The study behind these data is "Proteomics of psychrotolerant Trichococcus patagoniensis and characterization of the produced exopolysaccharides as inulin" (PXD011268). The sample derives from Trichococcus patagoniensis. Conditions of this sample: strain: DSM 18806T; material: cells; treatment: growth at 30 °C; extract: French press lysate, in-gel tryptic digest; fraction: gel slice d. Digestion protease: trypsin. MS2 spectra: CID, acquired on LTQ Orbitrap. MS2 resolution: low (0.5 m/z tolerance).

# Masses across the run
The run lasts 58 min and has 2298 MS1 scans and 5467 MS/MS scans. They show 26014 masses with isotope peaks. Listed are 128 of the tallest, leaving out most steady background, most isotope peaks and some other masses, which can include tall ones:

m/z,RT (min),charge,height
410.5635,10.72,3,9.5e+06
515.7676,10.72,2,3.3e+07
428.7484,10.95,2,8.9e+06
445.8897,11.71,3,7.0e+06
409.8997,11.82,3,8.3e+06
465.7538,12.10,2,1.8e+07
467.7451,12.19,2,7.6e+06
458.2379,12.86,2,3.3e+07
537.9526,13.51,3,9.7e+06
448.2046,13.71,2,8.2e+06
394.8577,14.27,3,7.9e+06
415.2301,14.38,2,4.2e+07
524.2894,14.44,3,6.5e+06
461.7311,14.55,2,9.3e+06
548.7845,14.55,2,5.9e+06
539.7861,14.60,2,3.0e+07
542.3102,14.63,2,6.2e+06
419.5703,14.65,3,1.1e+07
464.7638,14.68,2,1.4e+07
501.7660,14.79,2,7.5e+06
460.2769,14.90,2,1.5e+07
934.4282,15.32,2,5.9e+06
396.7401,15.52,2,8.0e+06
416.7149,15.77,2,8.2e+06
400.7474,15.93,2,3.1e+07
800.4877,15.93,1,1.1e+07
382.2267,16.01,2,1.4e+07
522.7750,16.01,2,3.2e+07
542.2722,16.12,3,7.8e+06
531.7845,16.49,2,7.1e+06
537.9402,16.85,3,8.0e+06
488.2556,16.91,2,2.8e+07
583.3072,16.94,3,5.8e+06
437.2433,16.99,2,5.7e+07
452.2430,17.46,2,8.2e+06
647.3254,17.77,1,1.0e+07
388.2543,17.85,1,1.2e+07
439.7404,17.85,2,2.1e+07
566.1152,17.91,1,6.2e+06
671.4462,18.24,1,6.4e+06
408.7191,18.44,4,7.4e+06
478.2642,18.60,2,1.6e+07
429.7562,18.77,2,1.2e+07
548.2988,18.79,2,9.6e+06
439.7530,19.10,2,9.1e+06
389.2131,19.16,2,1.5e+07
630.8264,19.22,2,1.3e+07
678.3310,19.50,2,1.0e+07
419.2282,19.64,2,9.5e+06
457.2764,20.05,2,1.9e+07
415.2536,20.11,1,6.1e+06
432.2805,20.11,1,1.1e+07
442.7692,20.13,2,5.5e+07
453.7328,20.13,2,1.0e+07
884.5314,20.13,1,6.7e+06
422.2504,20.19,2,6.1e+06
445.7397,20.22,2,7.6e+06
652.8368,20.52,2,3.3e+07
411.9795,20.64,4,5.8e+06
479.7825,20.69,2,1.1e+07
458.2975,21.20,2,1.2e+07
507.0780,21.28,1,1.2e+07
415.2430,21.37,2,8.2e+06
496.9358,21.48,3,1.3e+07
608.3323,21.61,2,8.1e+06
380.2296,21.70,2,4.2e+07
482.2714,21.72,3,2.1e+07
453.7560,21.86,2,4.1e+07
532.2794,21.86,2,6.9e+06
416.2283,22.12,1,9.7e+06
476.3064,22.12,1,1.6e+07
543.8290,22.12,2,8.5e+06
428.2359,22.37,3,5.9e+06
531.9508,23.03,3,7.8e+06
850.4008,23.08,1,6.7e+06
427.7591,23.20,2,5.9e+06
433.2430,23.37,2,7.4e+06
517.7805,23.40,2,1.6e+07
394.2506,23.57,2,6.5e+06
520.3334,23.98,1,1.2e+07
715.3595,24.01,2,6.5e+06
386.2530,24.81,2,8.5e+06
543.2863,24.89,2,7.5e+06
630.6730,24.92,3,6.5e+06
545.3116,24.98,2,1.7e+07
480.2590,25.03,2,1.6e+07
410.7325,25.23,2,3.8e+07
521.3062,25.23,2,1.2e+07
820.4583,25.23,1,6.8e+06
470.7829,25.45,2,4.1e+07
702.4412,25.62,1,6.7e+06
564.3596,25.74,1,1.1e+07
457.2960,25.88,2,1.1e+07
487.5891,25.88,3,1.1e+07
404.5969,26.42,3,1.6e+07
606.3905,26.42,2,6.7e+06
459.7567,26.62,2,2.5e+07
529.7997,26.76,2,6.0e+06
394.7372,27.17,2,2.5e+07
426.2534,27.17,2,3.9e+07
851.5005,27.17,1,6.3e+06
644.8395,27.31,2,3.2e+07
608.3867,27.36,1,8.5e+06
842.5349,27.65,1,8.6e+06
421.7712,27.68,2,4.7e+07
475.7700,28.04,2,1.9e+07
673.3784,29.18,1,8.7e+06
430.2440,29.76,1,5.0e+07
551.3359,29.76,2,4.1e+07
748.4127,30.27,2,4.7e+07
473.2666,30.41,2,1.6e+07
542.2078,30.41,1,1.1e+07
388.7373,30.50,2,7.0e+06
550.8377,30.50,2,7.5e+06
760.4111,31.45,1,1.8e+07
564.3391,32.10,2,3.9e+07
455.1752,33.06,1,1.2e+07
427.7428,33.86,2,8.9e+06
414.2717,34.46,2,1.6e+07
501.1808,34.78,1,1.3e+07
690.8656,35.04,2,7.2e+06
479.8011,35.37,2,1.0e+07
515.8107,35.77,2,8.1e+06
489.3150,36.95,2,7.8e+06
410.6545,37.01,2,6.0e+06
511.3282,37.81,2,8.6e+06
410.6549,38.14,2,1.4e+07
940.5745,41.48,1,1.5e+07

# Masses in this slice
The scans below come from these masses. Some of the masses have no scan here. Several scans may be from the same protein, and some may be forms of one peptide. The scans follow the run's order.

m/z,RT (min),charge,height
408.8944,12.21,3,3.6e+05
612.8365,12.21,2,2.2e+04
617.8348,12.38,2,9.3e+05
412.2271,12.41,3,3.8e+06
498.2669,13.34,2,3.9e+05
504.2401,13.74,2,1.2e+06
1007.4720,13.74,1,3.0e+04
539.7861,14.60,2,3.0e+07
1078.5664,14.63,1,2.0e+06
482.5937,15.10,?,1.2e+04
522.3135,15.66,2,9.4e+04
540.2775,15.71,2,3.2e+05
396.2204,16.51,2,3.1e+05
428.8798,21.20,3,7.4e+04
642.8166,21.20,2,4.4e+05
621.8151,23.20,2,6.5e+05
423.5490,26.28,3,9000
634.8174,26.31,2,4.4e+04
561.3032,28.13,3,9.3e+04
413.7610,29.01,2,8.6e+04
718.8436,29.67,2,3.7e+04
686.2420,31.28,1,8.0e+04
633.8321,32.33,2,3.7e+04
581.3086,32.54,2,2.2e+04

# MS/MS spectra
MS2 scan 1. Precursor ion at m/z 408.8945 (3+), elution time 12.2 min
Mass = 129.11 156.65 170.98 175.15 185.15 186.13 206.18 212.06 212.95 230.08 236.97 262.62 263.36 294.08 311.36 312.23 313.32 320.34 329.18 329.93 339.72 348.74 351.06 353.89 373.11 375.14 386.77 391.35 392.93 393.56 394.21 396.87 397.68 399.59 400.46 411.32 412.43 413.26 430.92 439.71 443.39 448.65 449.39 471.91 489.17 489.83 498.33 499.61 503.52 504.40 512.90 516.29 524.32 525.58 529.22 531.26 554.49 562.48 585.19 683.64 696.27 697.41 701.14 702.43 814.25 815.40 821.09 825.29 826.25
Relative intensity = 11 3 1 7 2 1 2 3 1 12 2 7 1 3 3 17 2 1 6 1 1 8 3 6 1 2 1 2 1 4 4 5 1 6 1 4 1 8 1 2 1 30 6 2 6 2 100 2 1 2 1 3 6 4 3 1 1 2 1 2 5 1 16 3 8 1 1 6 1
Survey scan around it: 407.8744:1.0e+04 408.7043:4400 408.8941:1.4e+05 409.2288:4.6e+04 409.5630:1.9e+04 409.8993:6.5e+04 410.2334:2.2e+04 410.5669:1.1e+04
Ranking:
  TKVAEGDIVHR (prob. 99%)
From: DNA-directed RNA polymerase subunit beta' (rpoC, A0A2T5IJC0)
Assignments:
  175.15 y(1)
  212.06 b(2)-H2O
  230.08 b(2)
  312.23 y(2) or b(3)-NH3
  329.18 b(3)
  348.74 y(6)^2
  394.21 y(3)-NH3
  411.32 y(3)
  412.43 y(3) 13C
  413.26 y(7)^2
  448.65 y(8)^2
  498.33 y(9)^2
  524.32 y(4)
  529.22 b(5)
  562.48 y(10)^2
  696.27 y(6)
  697.41 y(6) 13C
  701.14 b(7)
  814.25 b(8)
  815.40 b(8) 13C
  825.29 y(7)
  826.25 y(7) 13C

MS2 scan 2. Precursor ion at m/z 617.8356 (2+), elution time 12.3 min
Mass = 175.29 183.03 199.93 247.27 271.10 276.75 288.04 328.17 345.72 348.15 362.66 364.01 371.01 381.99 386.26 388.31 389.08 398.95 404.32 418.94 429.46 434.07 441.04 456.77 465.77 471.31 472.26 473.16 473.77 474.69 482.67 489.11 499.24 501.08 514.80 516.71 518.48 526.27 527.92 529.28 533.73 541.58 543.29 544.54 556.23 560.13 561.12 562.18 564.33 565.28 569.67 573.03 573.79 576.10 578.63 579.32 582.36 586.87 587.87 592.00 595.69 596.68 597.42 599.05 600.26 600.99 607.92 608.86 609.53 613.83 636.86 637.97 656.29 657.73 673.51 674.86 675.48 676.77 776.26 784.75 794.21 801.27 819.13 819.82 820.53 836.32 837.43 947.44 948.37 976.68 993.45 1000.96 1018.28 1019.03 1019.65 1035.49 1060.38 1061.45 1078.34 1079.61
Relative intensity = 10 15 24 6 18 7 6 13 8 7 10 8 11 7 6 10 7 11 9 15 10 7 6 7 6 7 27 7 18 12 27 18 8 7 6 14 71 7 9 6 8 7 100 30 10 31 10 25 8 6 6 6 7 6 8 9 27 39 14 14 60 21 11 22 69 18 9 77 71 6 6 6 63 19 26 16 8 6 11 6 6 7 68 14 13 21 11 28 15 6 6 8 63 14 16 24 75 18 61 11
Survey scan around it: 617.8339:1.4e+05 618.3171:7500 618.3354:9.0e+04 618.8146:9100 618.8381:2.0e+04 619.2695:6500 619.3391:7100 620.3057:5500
Ranking:
  AQAQYIATGRR (prob. 99%)
From: Small ribosomal subunit protein uS9 (rpsI, A0A2T5IHG6)
Assignments:
  183.03 b(2)-NH3
  199.93 b(2)
  271.10 b(3)
  371.01 a(4) or y(3)-NH3
  381.99 b(4)-NH3
  388.31 y(3)
  398.95 b(4)
  482.67 y(8)^2
  489.11 y(4)
  518.48 y(9)^2
  560.13 y(5)
  561.12 y(5) 13C
  562.18 b(5)
  582.36 y(10)^2
  608.86 p-H2O^2
  609.53 p-NH3^2
  836.32 y(7)
  837.43 y(7) 13C
  1035.49 y(9)
  1060.38 b(10)
  1061.45 b(10) 13C

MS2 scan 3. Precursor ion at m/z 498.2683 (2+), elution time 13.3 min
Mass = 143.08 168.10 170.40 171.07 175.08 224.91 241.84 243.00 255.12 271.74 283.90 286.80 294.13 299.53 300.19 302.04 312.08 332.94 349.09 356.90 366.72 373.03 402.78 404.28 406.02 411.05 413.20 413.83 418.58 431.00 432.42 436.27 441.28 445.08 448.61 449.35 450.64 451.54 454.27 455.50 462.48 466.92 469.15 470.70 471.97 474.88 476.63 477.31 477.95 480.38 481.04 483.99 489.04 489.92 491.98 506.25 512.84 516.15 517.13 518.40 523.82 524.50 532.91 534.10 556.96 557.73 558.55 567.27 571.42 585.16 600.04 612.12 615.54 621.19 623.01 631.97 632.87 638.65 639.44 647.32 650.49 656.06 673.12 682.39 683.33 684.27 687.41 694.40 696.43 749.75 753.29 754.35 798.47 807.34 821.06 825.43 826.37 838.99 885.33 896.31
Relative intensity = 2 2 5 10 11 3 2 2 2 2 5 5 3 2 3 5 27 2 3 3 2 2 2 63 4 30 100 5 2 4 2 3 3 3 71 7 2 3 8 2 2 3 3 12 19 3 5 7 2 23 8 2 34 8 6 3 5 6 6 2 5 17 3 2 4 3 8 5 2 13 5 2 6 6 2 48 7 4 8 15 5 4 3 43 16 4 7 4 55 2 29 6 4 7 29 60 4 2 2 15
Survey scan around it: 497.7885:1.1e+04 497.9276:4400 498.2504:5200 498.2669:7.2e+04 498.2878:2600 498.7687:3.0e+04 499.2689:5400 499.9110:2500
Against scan 1, this peptide measures about 229.14 Da lighter. Recurring here: that scan's y(1), y(3), y(4), y(6), y(7), y(7)^2 and y(8)^2. Shifted by that mass: that scan's b(5) to 300.19 (b(3) here), b(7) to 471.97 (b(5) here), b(8) to 585.16 (b(6) here).
Ranking:
  VAEGDIVHR (prob. 99%)
From: DNA-directed RNA polymerase subunit beta' (rpoC, A0A2T5IJC0)
Assignments:
  171.07 b(2)
  175.08 y(1)
  294.13 y(2)-H2O
  300.19 b(3)
  312.08 y(2)
  404.28 y(7)-H2O^2
  411.05 y(3)
  413.20 y(7)^2
  448.61 y(8)^2
  471.97 b(5)
  489.04 p-H2O^2
  524.50 y(4)
  567.27 b(6)-H2O
  585.16 b(6)
  621.19 y(5)-H2O
  639.44 y(5)
  696.43 y(6)
  807.34 y(7)-H2O
  825.43 y(7)
  826.37 y(7) 13C
  896.31 y(8)

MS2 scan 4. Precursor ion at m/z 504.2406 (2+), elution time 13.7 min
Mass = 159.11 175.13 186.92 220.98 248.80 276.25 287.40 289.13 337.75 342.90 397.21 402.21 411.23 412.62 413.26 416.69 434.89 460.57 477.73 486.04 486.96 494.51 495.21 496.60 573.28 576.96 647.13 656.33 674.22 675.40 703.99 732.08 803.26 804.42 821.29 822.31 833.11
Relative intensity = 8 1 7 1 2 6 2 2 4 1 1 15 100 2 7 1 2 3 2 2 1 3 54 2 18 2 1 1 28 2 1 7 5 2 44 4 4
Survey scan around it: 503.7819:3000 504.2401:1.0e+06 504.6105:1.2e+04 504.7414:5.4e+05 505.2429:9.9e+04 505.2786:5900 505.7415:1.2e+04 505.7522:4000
Ranking:
  SVFTC[Carbamidomethyl]HTR (prob. 99%)
From: DNA-directed RNA polymerase subunit beta' (rpoC, A0A2T5IJC0)
Assignments:
  159.11 a(2)
  186.92 b(2)
  276.25 y(2)
  337.75 y(5)^2
  402.21 y(6)-H2O^2
  411.23 y(6)^2
  413.26 y(3)
  460.57 y(7)^2
  495.21 p-H2O^2
  573.28 y(4)
  674.22 y(5)
  675.40 y(5) 13C
  732.08 b(6)
  803.26 y(6)-H2O
  804.42 y(6)-H2O 13C
  821.29 y(6)
  822.31 y(6) 13C
  833.11 b(7)

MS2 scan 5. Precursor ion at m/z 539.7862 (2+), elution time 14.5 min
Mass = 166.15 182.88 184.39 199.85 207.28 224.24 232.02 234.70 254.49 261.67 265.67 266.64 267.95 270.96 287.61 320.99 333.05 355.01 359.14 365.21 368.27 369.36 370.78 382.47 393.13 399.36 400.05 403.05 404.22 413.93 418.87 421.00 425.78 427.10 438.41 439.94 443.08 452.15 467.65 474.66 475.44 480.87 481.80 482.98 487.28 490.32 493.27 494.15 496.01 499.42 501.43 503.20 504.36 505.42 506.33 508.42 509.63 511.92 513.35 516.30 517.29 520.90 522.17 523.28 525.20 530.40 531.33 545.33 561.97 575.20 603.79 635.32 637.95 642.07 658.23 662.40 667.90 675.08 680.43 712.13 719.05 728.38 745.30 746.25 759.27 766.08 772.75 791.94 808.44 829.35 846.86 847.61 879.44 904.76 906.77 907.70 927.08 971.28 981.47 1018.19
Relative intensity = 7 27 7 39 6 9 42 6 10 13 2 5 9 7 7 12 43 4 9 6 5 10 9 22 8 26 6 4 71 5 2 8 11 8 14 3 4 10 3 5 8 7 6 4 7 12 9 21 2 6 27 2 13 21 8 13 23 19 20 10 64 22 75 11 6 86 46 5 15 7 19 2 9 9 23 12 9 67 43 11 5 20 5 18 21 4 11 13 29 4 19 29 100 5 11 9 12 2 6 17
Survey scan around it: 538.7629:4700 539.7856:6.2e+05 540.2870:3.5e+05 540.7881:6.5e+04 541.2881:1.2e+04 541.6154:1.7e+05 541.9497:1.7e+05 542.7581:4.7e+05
Compared with scan 2, this peptide measures about 156.10 Da lighter. Recurring here: scan 2's b(2) and b(4). Moved by the same mass: that scan's y(3) to 232.02 (y(2) here), y(4) to 333.05 (y(3) here), y(5) to 404.22 (y(4) here), y(7) to 680.43 (y(6) here), y(9) to 879.44 (y(8) here).
Ranking:
  AQAQYIATGR (prob. 99%)
From: Small ribosomal subunit protein uS9 (rpsI, A0A2T5IHG6)
Assignments:
  199.85 b(2)
  232.02 y(2)
  333.05 y(3)
  399.36 b(4)
  404.22 y(4)
  499.42 y(5)-H2O
  504.36 y(9)^2
  517.29 y(5)
  530.40 p-H2O^2
  545.33 b(5)-NH3
  658.23 b(6)-NH3
  675.08 b(6)
  680.43 y(6)
  728.38 b(7)-H2O
  746.25 b(7)
  808.44 y(7)
  829.35 b(8)-H2O
  879.44 y(8)

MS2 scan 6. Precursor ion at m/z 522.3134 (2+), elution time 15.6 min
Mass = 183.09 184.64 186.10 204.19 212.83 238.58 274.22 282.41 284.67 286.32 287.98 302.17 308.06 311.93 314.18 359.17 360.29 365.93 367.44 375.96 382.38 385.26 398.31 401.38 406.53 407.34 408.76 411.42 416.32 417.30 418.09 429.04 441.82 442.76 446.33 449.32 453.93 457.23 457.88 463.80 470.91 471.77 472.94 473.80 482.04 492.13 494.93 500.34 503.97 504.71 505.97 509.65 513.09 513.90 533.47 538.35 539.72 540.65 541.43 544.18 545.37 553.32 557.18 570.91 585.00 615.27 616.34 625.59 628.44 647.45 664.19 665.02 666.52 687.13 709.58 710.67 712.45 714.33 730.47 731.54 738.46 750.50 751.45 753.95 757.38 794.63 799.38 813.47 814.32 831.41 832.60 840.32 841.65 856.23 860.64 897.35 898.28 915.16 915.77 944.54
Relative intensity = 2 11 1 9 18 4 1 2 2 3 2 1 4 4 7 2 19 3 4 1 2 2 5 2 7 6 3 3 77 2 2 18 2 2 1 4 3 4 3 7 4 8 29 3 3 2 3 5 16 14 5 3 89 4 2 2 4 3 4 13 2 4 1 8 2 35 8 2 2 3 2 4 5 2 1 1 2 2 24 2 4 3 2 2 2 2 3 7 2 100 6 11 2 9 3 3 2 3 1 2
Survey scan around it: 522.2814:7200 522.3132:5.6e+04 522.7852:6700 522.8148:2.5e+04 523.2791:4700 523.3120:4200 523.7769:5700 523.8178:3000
Ranking:
  VLTDAAIRGK (prob. 99%)
From: DNA-directed RNA polymerase subunit beta' (rpoC, A0A2T5IJC0)
Assignments:
  204.19 y(2)
  212.83 b(2)
  314.18 b(3)
  360.29 y(3)
  416.32 y(8)^2
  429.04 b(4)
  472.94 y(9)^2 or y(4)
  482.04 b(5)-H2O
  513.09 p-H2O^2
  544.18 y(5)
  545.37 y(5) 13C
  615.27 y(6)
  616.34 y(6) 13C
  730.47 y(7)
  731.54 y(7) 13C
  831.41 y(8)
  832.60 y(8) 13C
  840.32 b(8)
  897.35 b(9)
  898.28 b(9) 13C
  944.54 y(9)

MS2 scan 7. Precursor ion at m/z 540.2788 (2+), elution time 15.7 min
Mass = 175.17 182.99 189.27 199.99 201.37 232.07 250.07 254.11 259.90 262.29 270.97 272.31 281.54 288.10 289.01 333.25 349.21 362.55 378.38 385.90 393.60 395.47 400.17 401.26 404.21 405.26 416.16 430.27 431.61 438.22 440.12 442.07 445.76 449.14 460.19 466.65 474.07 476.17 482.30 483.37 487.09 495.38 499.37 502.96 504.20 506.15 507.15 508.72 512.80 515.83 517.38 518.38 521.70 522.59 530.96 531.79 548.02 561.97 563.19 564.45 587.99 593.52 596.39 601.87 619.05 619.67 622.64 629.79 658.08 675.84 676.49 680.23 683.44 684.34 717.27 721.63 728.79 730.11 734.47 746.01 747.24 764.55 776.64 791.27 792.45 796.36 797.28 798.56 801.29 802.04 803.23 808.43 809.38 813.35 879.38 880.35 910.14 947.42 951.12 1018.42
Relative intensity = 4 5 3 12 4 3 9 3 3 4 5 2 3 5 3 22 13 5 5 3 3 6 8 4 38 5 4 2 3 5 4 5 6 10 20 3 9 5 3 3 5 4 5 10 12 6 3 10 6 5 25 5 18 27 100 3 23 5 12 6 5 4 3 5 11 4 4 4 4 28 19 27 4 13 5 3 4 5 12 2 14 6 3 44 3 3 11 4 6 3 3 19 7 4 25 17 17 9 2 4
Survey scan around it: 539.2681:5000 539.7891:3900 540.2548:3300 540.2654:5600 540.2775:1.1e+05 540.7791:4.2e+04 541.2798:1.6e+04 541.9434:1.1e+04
Relative to scan 5, the neutral mass is about 0.99 Da heavier. Shared peaks include that scan's b(2), y(2), y(3), y(4), y(5) and y(6).
Ranking:
  AQAQ[Deamidated]YIATGR (prob. 95%)
From: Small ribosomal subunit protein uS9 (rpsI, A0A2T5IHG6)
Assignments:
  175.17 y(1)
  182.99 b(2)-NH3
  199.99 b(2)
  232.07 y(2)
  254.11 b(3)-NH3
  270.97 b(3)
  333.25 y(3)
  400.17 b(4)
  404.21 y(4)
  517.38 y(5)
  518.38 y(5) 13C
  530.96 p-H2O^2
  563.19 b(5)
  676.49 b(6)
  680.23 y(6)
  747.24 b(7)

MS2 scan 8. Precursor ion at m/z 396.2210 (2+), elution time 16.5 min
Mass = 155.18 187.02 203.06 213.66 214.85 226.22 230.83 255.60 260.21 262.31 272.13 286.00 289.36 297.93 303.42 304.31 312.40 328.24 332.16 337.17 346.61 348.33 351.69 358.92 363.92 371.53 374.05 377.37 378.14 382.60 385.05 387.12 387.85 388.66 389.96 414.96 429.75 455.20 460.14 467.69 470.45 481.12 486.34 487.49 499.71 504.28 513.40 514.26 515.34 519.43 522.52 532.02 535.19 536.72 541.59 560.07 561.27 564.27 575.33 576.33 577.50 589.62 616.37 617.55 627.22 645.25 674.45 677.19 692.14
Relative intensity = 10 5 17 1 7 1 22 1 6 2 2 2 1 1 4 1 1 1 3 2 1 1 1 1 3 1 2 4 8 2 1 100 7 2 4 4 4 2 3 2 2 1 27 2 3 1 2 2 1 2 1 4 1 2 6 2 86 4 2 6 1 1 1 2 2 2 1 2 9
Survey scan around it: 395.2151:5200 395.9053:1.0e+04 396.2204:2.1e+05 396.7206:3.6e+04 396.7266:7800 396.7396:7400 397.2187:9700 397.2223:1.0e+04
Ranking:
  VMTAELK (prob. 95%)
From: Sensory transduction regulator (C8U37_1268, A0A2T5IAC9)
Assignments:
  203.06 a(2)
  230.83 b(2) or y(4)^2
  260.21 y(2)
  332.16 b(3)
  387.12 p-H2O^2
  460.14 y(4)
  532.02 b(5)
  561.27 y(5)
  645.25 b(6)
  692.14 y(6)

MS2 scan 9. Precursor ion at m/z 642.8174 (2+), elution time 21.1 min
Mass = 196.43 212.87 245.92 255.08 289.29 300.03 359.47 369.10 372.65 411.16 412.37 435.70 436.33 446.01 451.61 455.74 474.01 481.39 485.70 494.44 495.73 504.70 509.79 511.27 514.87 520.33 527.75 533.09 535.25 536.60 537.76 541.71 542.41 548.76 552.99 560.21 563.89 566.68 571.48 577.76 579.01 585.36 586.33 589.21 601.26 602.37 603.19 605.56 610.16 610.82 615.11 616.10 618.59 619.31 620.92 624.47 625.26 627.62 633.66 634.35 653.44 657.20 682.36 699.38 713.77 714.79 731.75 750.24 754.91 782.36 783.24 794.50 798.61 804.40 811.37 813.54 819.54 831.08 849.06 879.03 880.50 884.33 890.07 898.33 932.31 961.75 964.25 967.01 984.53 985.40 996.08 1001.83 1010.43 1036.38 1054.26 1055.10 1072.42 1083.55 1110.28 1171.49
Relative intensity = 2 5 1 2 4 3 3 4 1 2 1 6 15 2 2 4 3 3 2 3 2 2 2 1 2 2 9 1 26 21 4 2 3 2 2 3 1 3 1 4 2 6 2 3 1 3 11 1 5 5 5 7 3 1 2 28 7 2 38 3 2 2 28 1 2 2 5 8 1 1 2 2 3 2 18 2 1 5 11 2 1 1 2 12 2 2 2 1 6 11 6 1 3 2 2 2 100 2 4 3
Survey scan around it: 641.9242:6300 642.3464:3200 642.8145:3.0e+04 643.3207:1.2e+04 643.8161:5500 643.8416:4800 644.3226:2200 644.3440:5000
Ranking:
  IVSSSEFVM[Oxidation]NR (prob. 99%)
From: Amino acid ABC transporter ATP-binding protein (PAAT family) (C8U37_101160, A0A2T5IR73)
Assignments:
  289.29 y(2)
  300.03 b(3)
  369.10 b(4)-H2O
  436.33 y(3)
  527.75 y(9)-H2O^2
  535.25 y(4)
  536.60 y(9)^2
  585.36 b(6)-H2O
  586.33 b(6)-H2O 13C
  603.19 b(6)
  633.66 p-H2O^2
  682.36 y(5)
  750.24 b(7)
  811.37 y(6)
  849.06 b(8)
  898.33 y(7)
  985.40 y(8)
  1072.42 y(9)
  1171.49 y(10)

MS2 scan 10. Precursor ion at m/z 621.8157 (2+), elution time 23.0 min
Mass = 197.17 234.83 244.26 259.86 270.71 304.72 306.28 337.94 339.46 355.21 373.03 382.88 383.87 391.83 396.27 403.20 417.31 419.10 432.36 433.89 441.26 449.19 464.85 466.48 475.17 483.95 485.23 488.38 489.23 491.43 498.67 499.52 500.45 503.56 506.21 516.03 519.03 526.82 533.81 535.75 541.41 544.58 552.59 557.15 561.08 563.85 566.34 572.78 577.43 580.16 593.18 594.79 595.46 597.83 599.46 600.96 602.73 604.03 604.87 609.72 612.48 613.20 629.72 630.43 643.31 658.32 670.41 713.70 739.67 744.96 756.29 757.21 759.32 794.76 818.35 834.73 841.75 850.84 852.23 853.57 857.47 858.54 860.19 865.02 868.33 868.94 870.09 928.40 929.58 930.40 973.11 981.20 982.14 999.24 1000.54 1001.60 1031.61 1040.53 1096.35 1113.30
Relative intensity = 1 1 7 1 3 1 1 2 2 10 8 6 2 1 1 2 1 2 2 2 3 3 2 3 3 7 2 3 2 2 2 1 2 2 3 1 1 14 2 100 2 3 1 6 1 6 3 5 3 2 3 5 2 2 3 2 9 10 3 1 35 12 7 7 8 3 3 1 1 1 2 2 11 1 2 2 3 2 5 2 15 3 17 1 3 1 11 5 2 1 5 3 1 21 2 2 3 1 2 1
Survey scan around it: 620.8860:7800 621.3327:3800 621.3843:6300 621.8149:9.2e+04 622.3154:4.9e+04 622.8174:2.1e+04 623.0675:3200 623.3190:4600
Ranking:
  GDPLTEGSIEPK (prob. 99%)
From: DNA-directed RNA polymerase subunit beta' (rpoC, A0A2T5IJC0)
Assignments:
  355.21 a(4) or y(3)-H2O
  373.03 y(3)
  382.88 b(4)
  383.87 b(4) 13C
  483.95 b(5)
  526.82 y(10)-H2O^2
  535.75 y(10)^2
  612.48 p-H2O^2
  757.21 b(8)
  759.32 y(7)
  852.23 b(9)-H2O
  860.19 y(8)
  870.09 b(9)
  981.20 b(10)-H2O
  982.14 b(10)-H2O 13C
  999.24 b(10)

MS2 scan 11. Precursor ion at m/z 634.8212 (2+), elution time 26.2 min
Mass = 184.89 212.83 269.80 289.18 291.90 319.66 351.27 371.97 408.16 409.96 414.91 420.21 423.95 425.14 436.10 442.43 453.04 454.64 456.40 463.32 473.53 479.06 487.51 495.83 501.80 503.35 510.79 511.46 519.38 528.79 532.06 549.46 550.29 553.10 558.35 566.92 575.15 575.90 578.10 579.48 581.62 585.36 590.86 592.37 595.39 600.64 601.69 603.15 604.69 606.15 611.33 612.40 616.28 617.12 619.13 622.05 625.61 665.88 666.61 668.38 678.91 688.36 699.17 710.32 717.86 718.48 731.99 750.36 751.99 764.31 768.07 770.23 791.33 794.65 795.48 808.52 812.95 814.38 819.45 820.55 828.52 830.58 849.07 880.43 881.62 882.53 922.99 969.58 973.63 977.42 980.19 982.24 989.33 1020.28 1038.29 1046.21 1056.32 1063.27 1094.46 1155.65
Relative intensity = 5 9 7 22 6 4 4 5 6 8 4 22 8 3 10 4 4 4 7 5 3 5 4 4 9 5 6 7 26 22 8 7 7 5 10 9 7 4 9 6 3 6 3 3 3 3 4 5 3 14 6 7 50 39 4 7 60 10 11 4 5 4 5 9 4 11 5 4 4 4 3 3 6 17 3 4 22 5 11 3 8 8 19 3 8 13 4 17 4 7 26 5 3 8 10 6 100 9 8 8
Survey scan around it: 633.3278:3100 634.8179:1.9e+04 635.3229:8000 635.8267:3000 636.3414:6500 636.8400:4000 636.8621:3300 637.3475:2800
Relative to scan 9, the neutral mass is about 15.99 Da lighter. Shared peaks include that scan's b(7) and y(2). Moved by the same mass: scan 9's y(3) to 420.21, y(4) to 519.38, y(7) to 882.53, y(8) to 969.58, y(9) to 1056.32.
Ranking:
  IVSSSEFVMNR (prob. 99%)
From: Amino acid ABC transporter ATP-binding protein (PAAT family) (C8U37_101160, A0A2T5IR73)
Assignments:
  289.18 y(2)
  420.21 y(3)
  519.38 y(4)
  528.79 y(9)^2
  585.36 b(6)-H2O
  625.61 p-H2O^2
  750.36 b(7)
  882.53 y(7)
  969.58 y(8)
  1056.32 y(9)
  1094.46 b(10)
  1155.65 y(10)

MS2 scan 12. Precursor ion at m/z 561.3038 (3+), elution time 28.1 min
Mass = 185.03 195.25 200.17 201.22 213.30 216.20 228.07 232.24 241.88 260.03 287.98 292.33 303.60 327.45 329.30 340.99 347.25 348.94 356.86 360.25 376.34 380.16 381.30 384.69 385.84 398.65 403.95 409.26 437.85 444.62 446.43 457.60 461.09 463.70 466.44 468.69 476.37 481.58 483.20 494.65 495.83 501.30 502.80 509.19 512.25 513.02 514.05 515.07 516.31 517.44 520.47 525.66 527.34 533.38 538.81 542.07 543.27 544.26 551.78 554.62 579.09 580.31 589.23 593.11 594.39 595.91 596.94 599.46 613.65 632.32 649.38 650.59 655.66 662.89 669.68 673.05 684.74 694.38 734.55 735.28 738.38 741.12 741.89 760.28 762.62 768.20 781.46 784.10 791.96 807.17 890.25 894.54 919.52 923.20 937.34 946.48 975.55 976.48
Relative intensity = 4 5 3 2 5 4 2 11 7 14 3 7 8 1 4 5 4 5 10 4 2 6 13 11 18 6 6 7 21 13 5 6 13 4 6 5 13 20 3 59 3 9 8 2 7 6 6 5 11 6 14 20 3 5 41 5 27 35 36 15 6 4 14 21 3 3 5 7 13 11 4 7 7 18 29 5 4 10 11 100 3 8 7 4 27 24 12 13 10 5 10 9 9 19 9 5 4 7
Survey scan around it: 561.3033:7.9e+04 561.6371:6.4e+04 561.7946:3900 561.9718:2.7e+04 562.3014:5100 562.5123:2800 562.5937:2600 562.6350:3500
Ranking:
  VLAVHNQLITEDMAK (prob. 99%)
From: DNA-directed RNA polymerase subunit beta' (rpoC, A0A2T5IJC0)
Assignments:
  195.25 b(2)-H2O
  213.30 b(2)
  461.09 y(8)^2
  494.65 b(9)^2
  520.47 b(5)
  650.59 y(11)^2
  694.38 y(6)
  735.28 y(13)^2
  762.62 b(7)
  791.96 y(14)^2

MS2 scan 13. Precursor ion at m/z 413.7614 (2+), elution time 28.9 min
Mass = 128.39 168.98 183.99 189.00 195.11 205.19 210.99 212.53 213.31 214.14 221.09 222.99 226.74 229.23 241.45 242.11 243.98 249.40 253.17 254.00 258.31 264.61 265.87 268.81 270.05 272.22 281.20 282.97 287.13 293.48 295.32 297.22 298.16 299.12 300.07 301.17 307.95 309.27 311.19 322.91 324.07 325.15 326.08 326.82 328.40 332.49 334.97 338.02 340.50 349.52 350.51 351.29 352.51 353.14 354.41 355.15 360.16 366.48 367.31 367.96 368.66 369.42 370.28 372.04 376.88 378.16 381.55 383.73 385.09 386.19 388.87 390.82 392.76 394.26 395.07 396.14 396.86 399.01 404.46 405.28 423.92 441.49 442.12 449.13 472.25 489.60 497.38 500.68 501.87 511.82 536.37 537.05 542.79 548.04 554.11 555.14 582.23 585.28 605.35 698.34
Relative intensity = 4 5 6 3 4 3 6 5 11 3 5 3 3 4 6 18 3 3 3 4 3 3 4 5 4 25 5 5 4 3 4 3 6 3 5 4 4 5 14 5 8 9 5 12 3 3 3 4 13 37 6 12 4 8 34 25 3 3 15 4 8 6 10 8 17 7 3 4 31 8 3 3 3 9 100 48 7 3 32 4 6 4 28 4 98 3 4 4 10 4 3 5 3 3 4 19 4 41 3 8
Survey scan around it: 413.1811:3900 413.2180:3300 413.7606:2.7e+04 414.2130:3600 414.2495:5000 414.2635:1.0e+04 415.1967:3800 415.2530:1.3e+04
Ranking:
  GAILSIPR (prob. 98%)
From: Amino acid ABC transporter membrane protein (PAAT family) (C8U37_11567, A0A2T5IGS0)
Assignments:
  242.11 b(3)
  272.22 y(2)
  349.52 y(6)^2
  355.15 b(4)
  367.31 y(3)-H2O
  385.09 y(3)
  386.19 y(3) 13C
  404.46 p-H2O^2
  442.12 b(5)
  472.25 y(4)
  555.14 b(6)
  585.28 y(5)
  698.34 y(6)

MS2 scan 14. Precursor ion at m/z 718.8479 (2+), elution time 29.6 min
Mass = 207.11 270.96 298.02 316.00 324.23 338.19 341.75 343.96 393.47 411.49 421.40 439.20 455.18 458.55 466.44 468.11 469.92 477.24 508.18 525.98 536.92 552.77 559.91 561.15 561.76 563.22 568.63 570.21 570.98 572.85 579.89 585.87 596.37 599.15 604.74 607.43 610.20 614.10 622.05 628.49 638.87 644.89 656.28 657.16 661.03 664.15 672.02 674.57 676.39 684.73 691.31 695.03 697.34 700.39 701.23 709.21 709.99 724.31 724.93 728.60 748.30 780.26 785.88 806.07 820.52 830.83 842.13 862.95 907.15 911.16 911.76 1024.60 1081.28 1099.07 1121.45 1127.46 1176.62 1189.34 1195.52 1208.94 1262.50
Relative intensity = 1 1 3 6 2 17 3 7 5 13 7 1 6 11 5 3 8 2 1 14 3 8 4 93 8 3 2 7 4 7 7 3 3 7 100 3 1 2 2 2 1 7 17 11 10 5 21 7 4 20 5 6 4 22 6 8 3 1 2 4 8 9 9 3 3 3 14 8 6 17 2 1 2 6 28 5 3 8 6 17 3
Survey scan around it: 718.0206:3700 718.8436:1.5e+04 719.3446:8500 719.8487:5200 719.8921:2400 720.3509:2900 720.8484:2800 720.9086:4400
Ranking:
  DISPLMANGEAYR (prob. 99%)
From: Adenine phosphoribosyltransferase (apt, A0A2T5IKA8)
Assignments:
  298.02 b(3)-H2O
  316.00 b(3)
  338.19 y(2)
  508.18 b(5)-H2O
  525.98 b(5)
  561.15 y(10)^2
  604.74 y(11)^2
  691.31 y(6)-H2O
  709.21 y(6)
  780.26 y(7)
  842.13 b(8)
  911.16 y(8)
  1081.28 b(11)-H2O
  1121.45 y(10)
  1262.50 b(12)

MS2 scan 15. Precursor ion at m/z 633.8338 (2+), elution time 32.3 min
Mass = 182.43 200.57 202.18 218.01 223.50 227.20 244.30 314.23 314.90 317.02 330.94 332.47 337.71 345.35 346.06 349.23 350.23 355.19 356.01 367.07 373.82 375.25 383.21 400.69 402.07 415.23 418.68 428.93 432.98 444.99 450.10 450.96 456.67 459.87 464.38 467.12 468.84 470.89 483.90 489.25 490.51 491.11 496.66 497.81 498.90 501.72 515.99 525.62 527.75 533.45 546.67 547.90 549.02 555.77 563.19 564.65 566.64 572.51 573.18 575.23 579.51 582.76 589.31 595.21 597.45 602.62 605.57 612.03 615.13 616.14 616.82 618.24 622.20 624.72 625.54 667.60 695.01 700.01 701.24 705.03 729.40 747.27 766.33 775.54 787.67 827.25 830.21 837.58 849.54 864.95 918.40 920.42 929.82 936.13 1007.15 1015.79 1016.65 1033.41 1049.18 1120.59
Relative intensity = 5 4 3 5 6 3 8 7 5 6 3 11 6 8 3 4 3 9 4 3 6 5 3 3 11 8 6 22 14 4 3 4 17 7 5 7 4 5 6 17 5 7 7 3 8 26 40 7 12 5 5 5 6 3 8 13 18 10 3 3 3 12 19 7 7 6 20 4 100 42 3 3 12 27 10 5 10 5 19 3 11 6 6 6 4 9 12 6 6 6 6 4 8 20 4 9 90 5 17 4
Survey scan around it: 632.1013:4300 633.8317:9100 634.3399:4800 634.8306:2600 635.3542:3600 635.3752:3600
Ranking:
  SYSVEEAVALAK (prob. 98%)
From: Large ribosomal subunit protein uL1 (rplA, A0A2T5IJB3)
Assignments:
  218.01 y(2)
  330.94 y(3)
  402.07 y(4)
  624.72 p-H2O^2
  695.01 b(6)
  701.24 y(7)
  830.21 y(8)
  936.13 b(9)
  1016.65 y(10)
  1049.18 b(10)

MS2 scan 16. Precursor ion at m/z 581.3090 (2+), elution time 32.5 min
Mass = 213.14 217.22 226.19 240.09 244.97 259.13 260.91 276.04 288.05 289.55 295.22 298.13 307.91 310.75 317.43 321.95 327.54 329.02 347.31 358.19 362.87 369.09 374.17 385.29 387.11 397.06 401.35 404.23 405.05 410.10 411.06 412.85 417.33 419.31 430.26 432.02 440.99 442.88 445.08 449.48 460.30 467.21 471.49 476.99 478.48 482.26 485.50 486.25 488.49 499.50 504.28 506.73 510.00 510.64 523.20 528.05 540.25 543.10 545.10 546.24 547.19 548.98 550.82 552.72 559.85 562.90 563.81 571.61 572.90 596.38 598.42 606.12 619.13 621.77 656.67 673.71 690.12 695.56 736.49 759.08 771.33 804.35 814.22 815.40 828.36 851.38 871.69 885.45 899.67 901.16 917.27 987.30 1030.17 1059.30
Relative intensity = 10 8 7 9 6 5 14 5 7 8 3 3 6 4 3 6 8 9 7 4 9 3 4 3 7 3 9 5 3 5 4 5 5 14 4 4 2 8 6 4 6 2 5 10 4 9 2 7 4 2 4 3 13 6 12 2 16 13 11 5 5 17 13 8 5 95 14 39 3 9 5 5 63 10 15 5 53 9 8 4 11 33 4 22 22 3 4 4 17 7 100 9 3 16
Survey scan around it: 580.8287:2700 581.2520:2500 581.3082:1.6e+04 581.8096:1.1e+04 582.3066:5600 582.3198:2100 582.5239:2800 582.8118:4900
Ranking:
  MLLNAMNINK (prob. 99%)
From: Amino acid ABC transporter ATP-binding protein (PAAT family) (C8U37_101160, A0A2T5IR73)
Assignments:
  244.97 b(2)
  260.91 y(2)
  358.19 b(3)
  374.17 y(3)
  543.10 b(5)
  619.13 y(5)
  690.12 y(6)
  804.35 y(7)
  901.16 b(8)
  917.27 y(8)
  987.30 a(9)

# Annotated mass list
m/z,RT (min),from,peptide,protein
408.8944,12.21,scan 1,TKVAEGDIVHR,rpoC
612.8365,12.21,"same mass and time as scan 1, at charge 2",TKVAEGDIVHR,rpoC
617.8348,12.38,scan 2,AQAQYIATGRR,rpsI
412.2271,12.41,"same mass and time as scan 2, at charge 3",AQAQYIATGRR,rpsI
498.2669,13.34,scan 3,VAEGDIVHR,rpoC
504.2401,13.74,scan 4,SVFTC[Carbamidomethyl]HTR,rpoC
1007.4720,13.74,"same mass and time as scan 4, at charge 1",SVFTC[Carbamidomethyl]HTR,rpoC
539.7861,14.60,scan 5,AQAQYIATGR,rpsI
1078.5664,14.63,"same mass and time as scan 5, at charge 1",AQAQYIATGR,rpsI
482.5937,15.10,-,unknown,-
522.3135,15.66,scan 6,VLTDAAIRGK,rpoC
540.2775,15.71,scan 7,AQAQ[Deamidated]YIATGR,rpsI
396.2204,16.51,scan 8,VMTAELK,Sensory transduction regulator (A0A2T5IAC9)
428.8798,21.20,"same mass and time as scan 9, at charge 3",IVSSSEFVM[Oxidation]NR,Amino acid ABC transporter ATP-binding protein (PAAT family) (A0A2T5IR73)
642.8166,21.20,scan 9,IVSSSEFVM[Oxidation]NR,Amino acid ABC transporter ATP-binding protein (PAAT family) (A0A2T5IR73)
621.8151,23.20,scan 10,GDPLTEGSIEPK,rpoC
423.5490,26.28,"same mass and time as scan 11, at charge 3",IVSSSEFVMNR,Amino acid ABC transporter ATP-binding protein (PAAT family) (A0A2T5IR73)
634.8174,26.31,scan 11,IVSSSEFVMNR,Amino acid ABC transporter ATP-binding protein (PAAT family) (A0A2T5IR73)
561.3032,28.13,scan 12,VLAVHNQLITEDMAK,rpoC
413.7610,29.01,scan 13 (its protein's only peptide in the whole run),GAILSIPR,Amino acid ABC transporter membrane protein (PAAT family) (A0A2T5IGS0) (rests on one peptide)
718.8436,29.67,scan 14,DISPLMANGEAYR,apt
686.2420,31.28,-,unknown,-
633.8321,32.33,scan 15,SYSVEEAVALAK,rplA
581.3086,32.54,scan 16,MLLNAMNINK,Amino acid ABC transporter ATP-binding protein (PAAT family) (A0A2T5IR73)

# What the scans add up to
- Scans 1, 3, 4, 6, 10 and 12: 6 peptides of DNA-directed RNA polymerase subunit beta' (rpoC, A0A2T5IJC0). These scans cover residues 860-874, 888-895, 1011-1033 and 1146-1155 of its 1214 residues.
- Scans 2, 5 and 7: 2 peptides of Small ribosomal subunit protein uS9 (rpsI, A0A2T5IHG6). These scans cover residues 2-12 of its 130 residues.
- Scans 9, 11 and 16: 2 peptides of Amino acid ABC transporter ATP-binding protein (PAAT family) (C8U37_101160, A0A2T5IR73). These scans cover residues 1-10 and 216-226 of its 226 residues.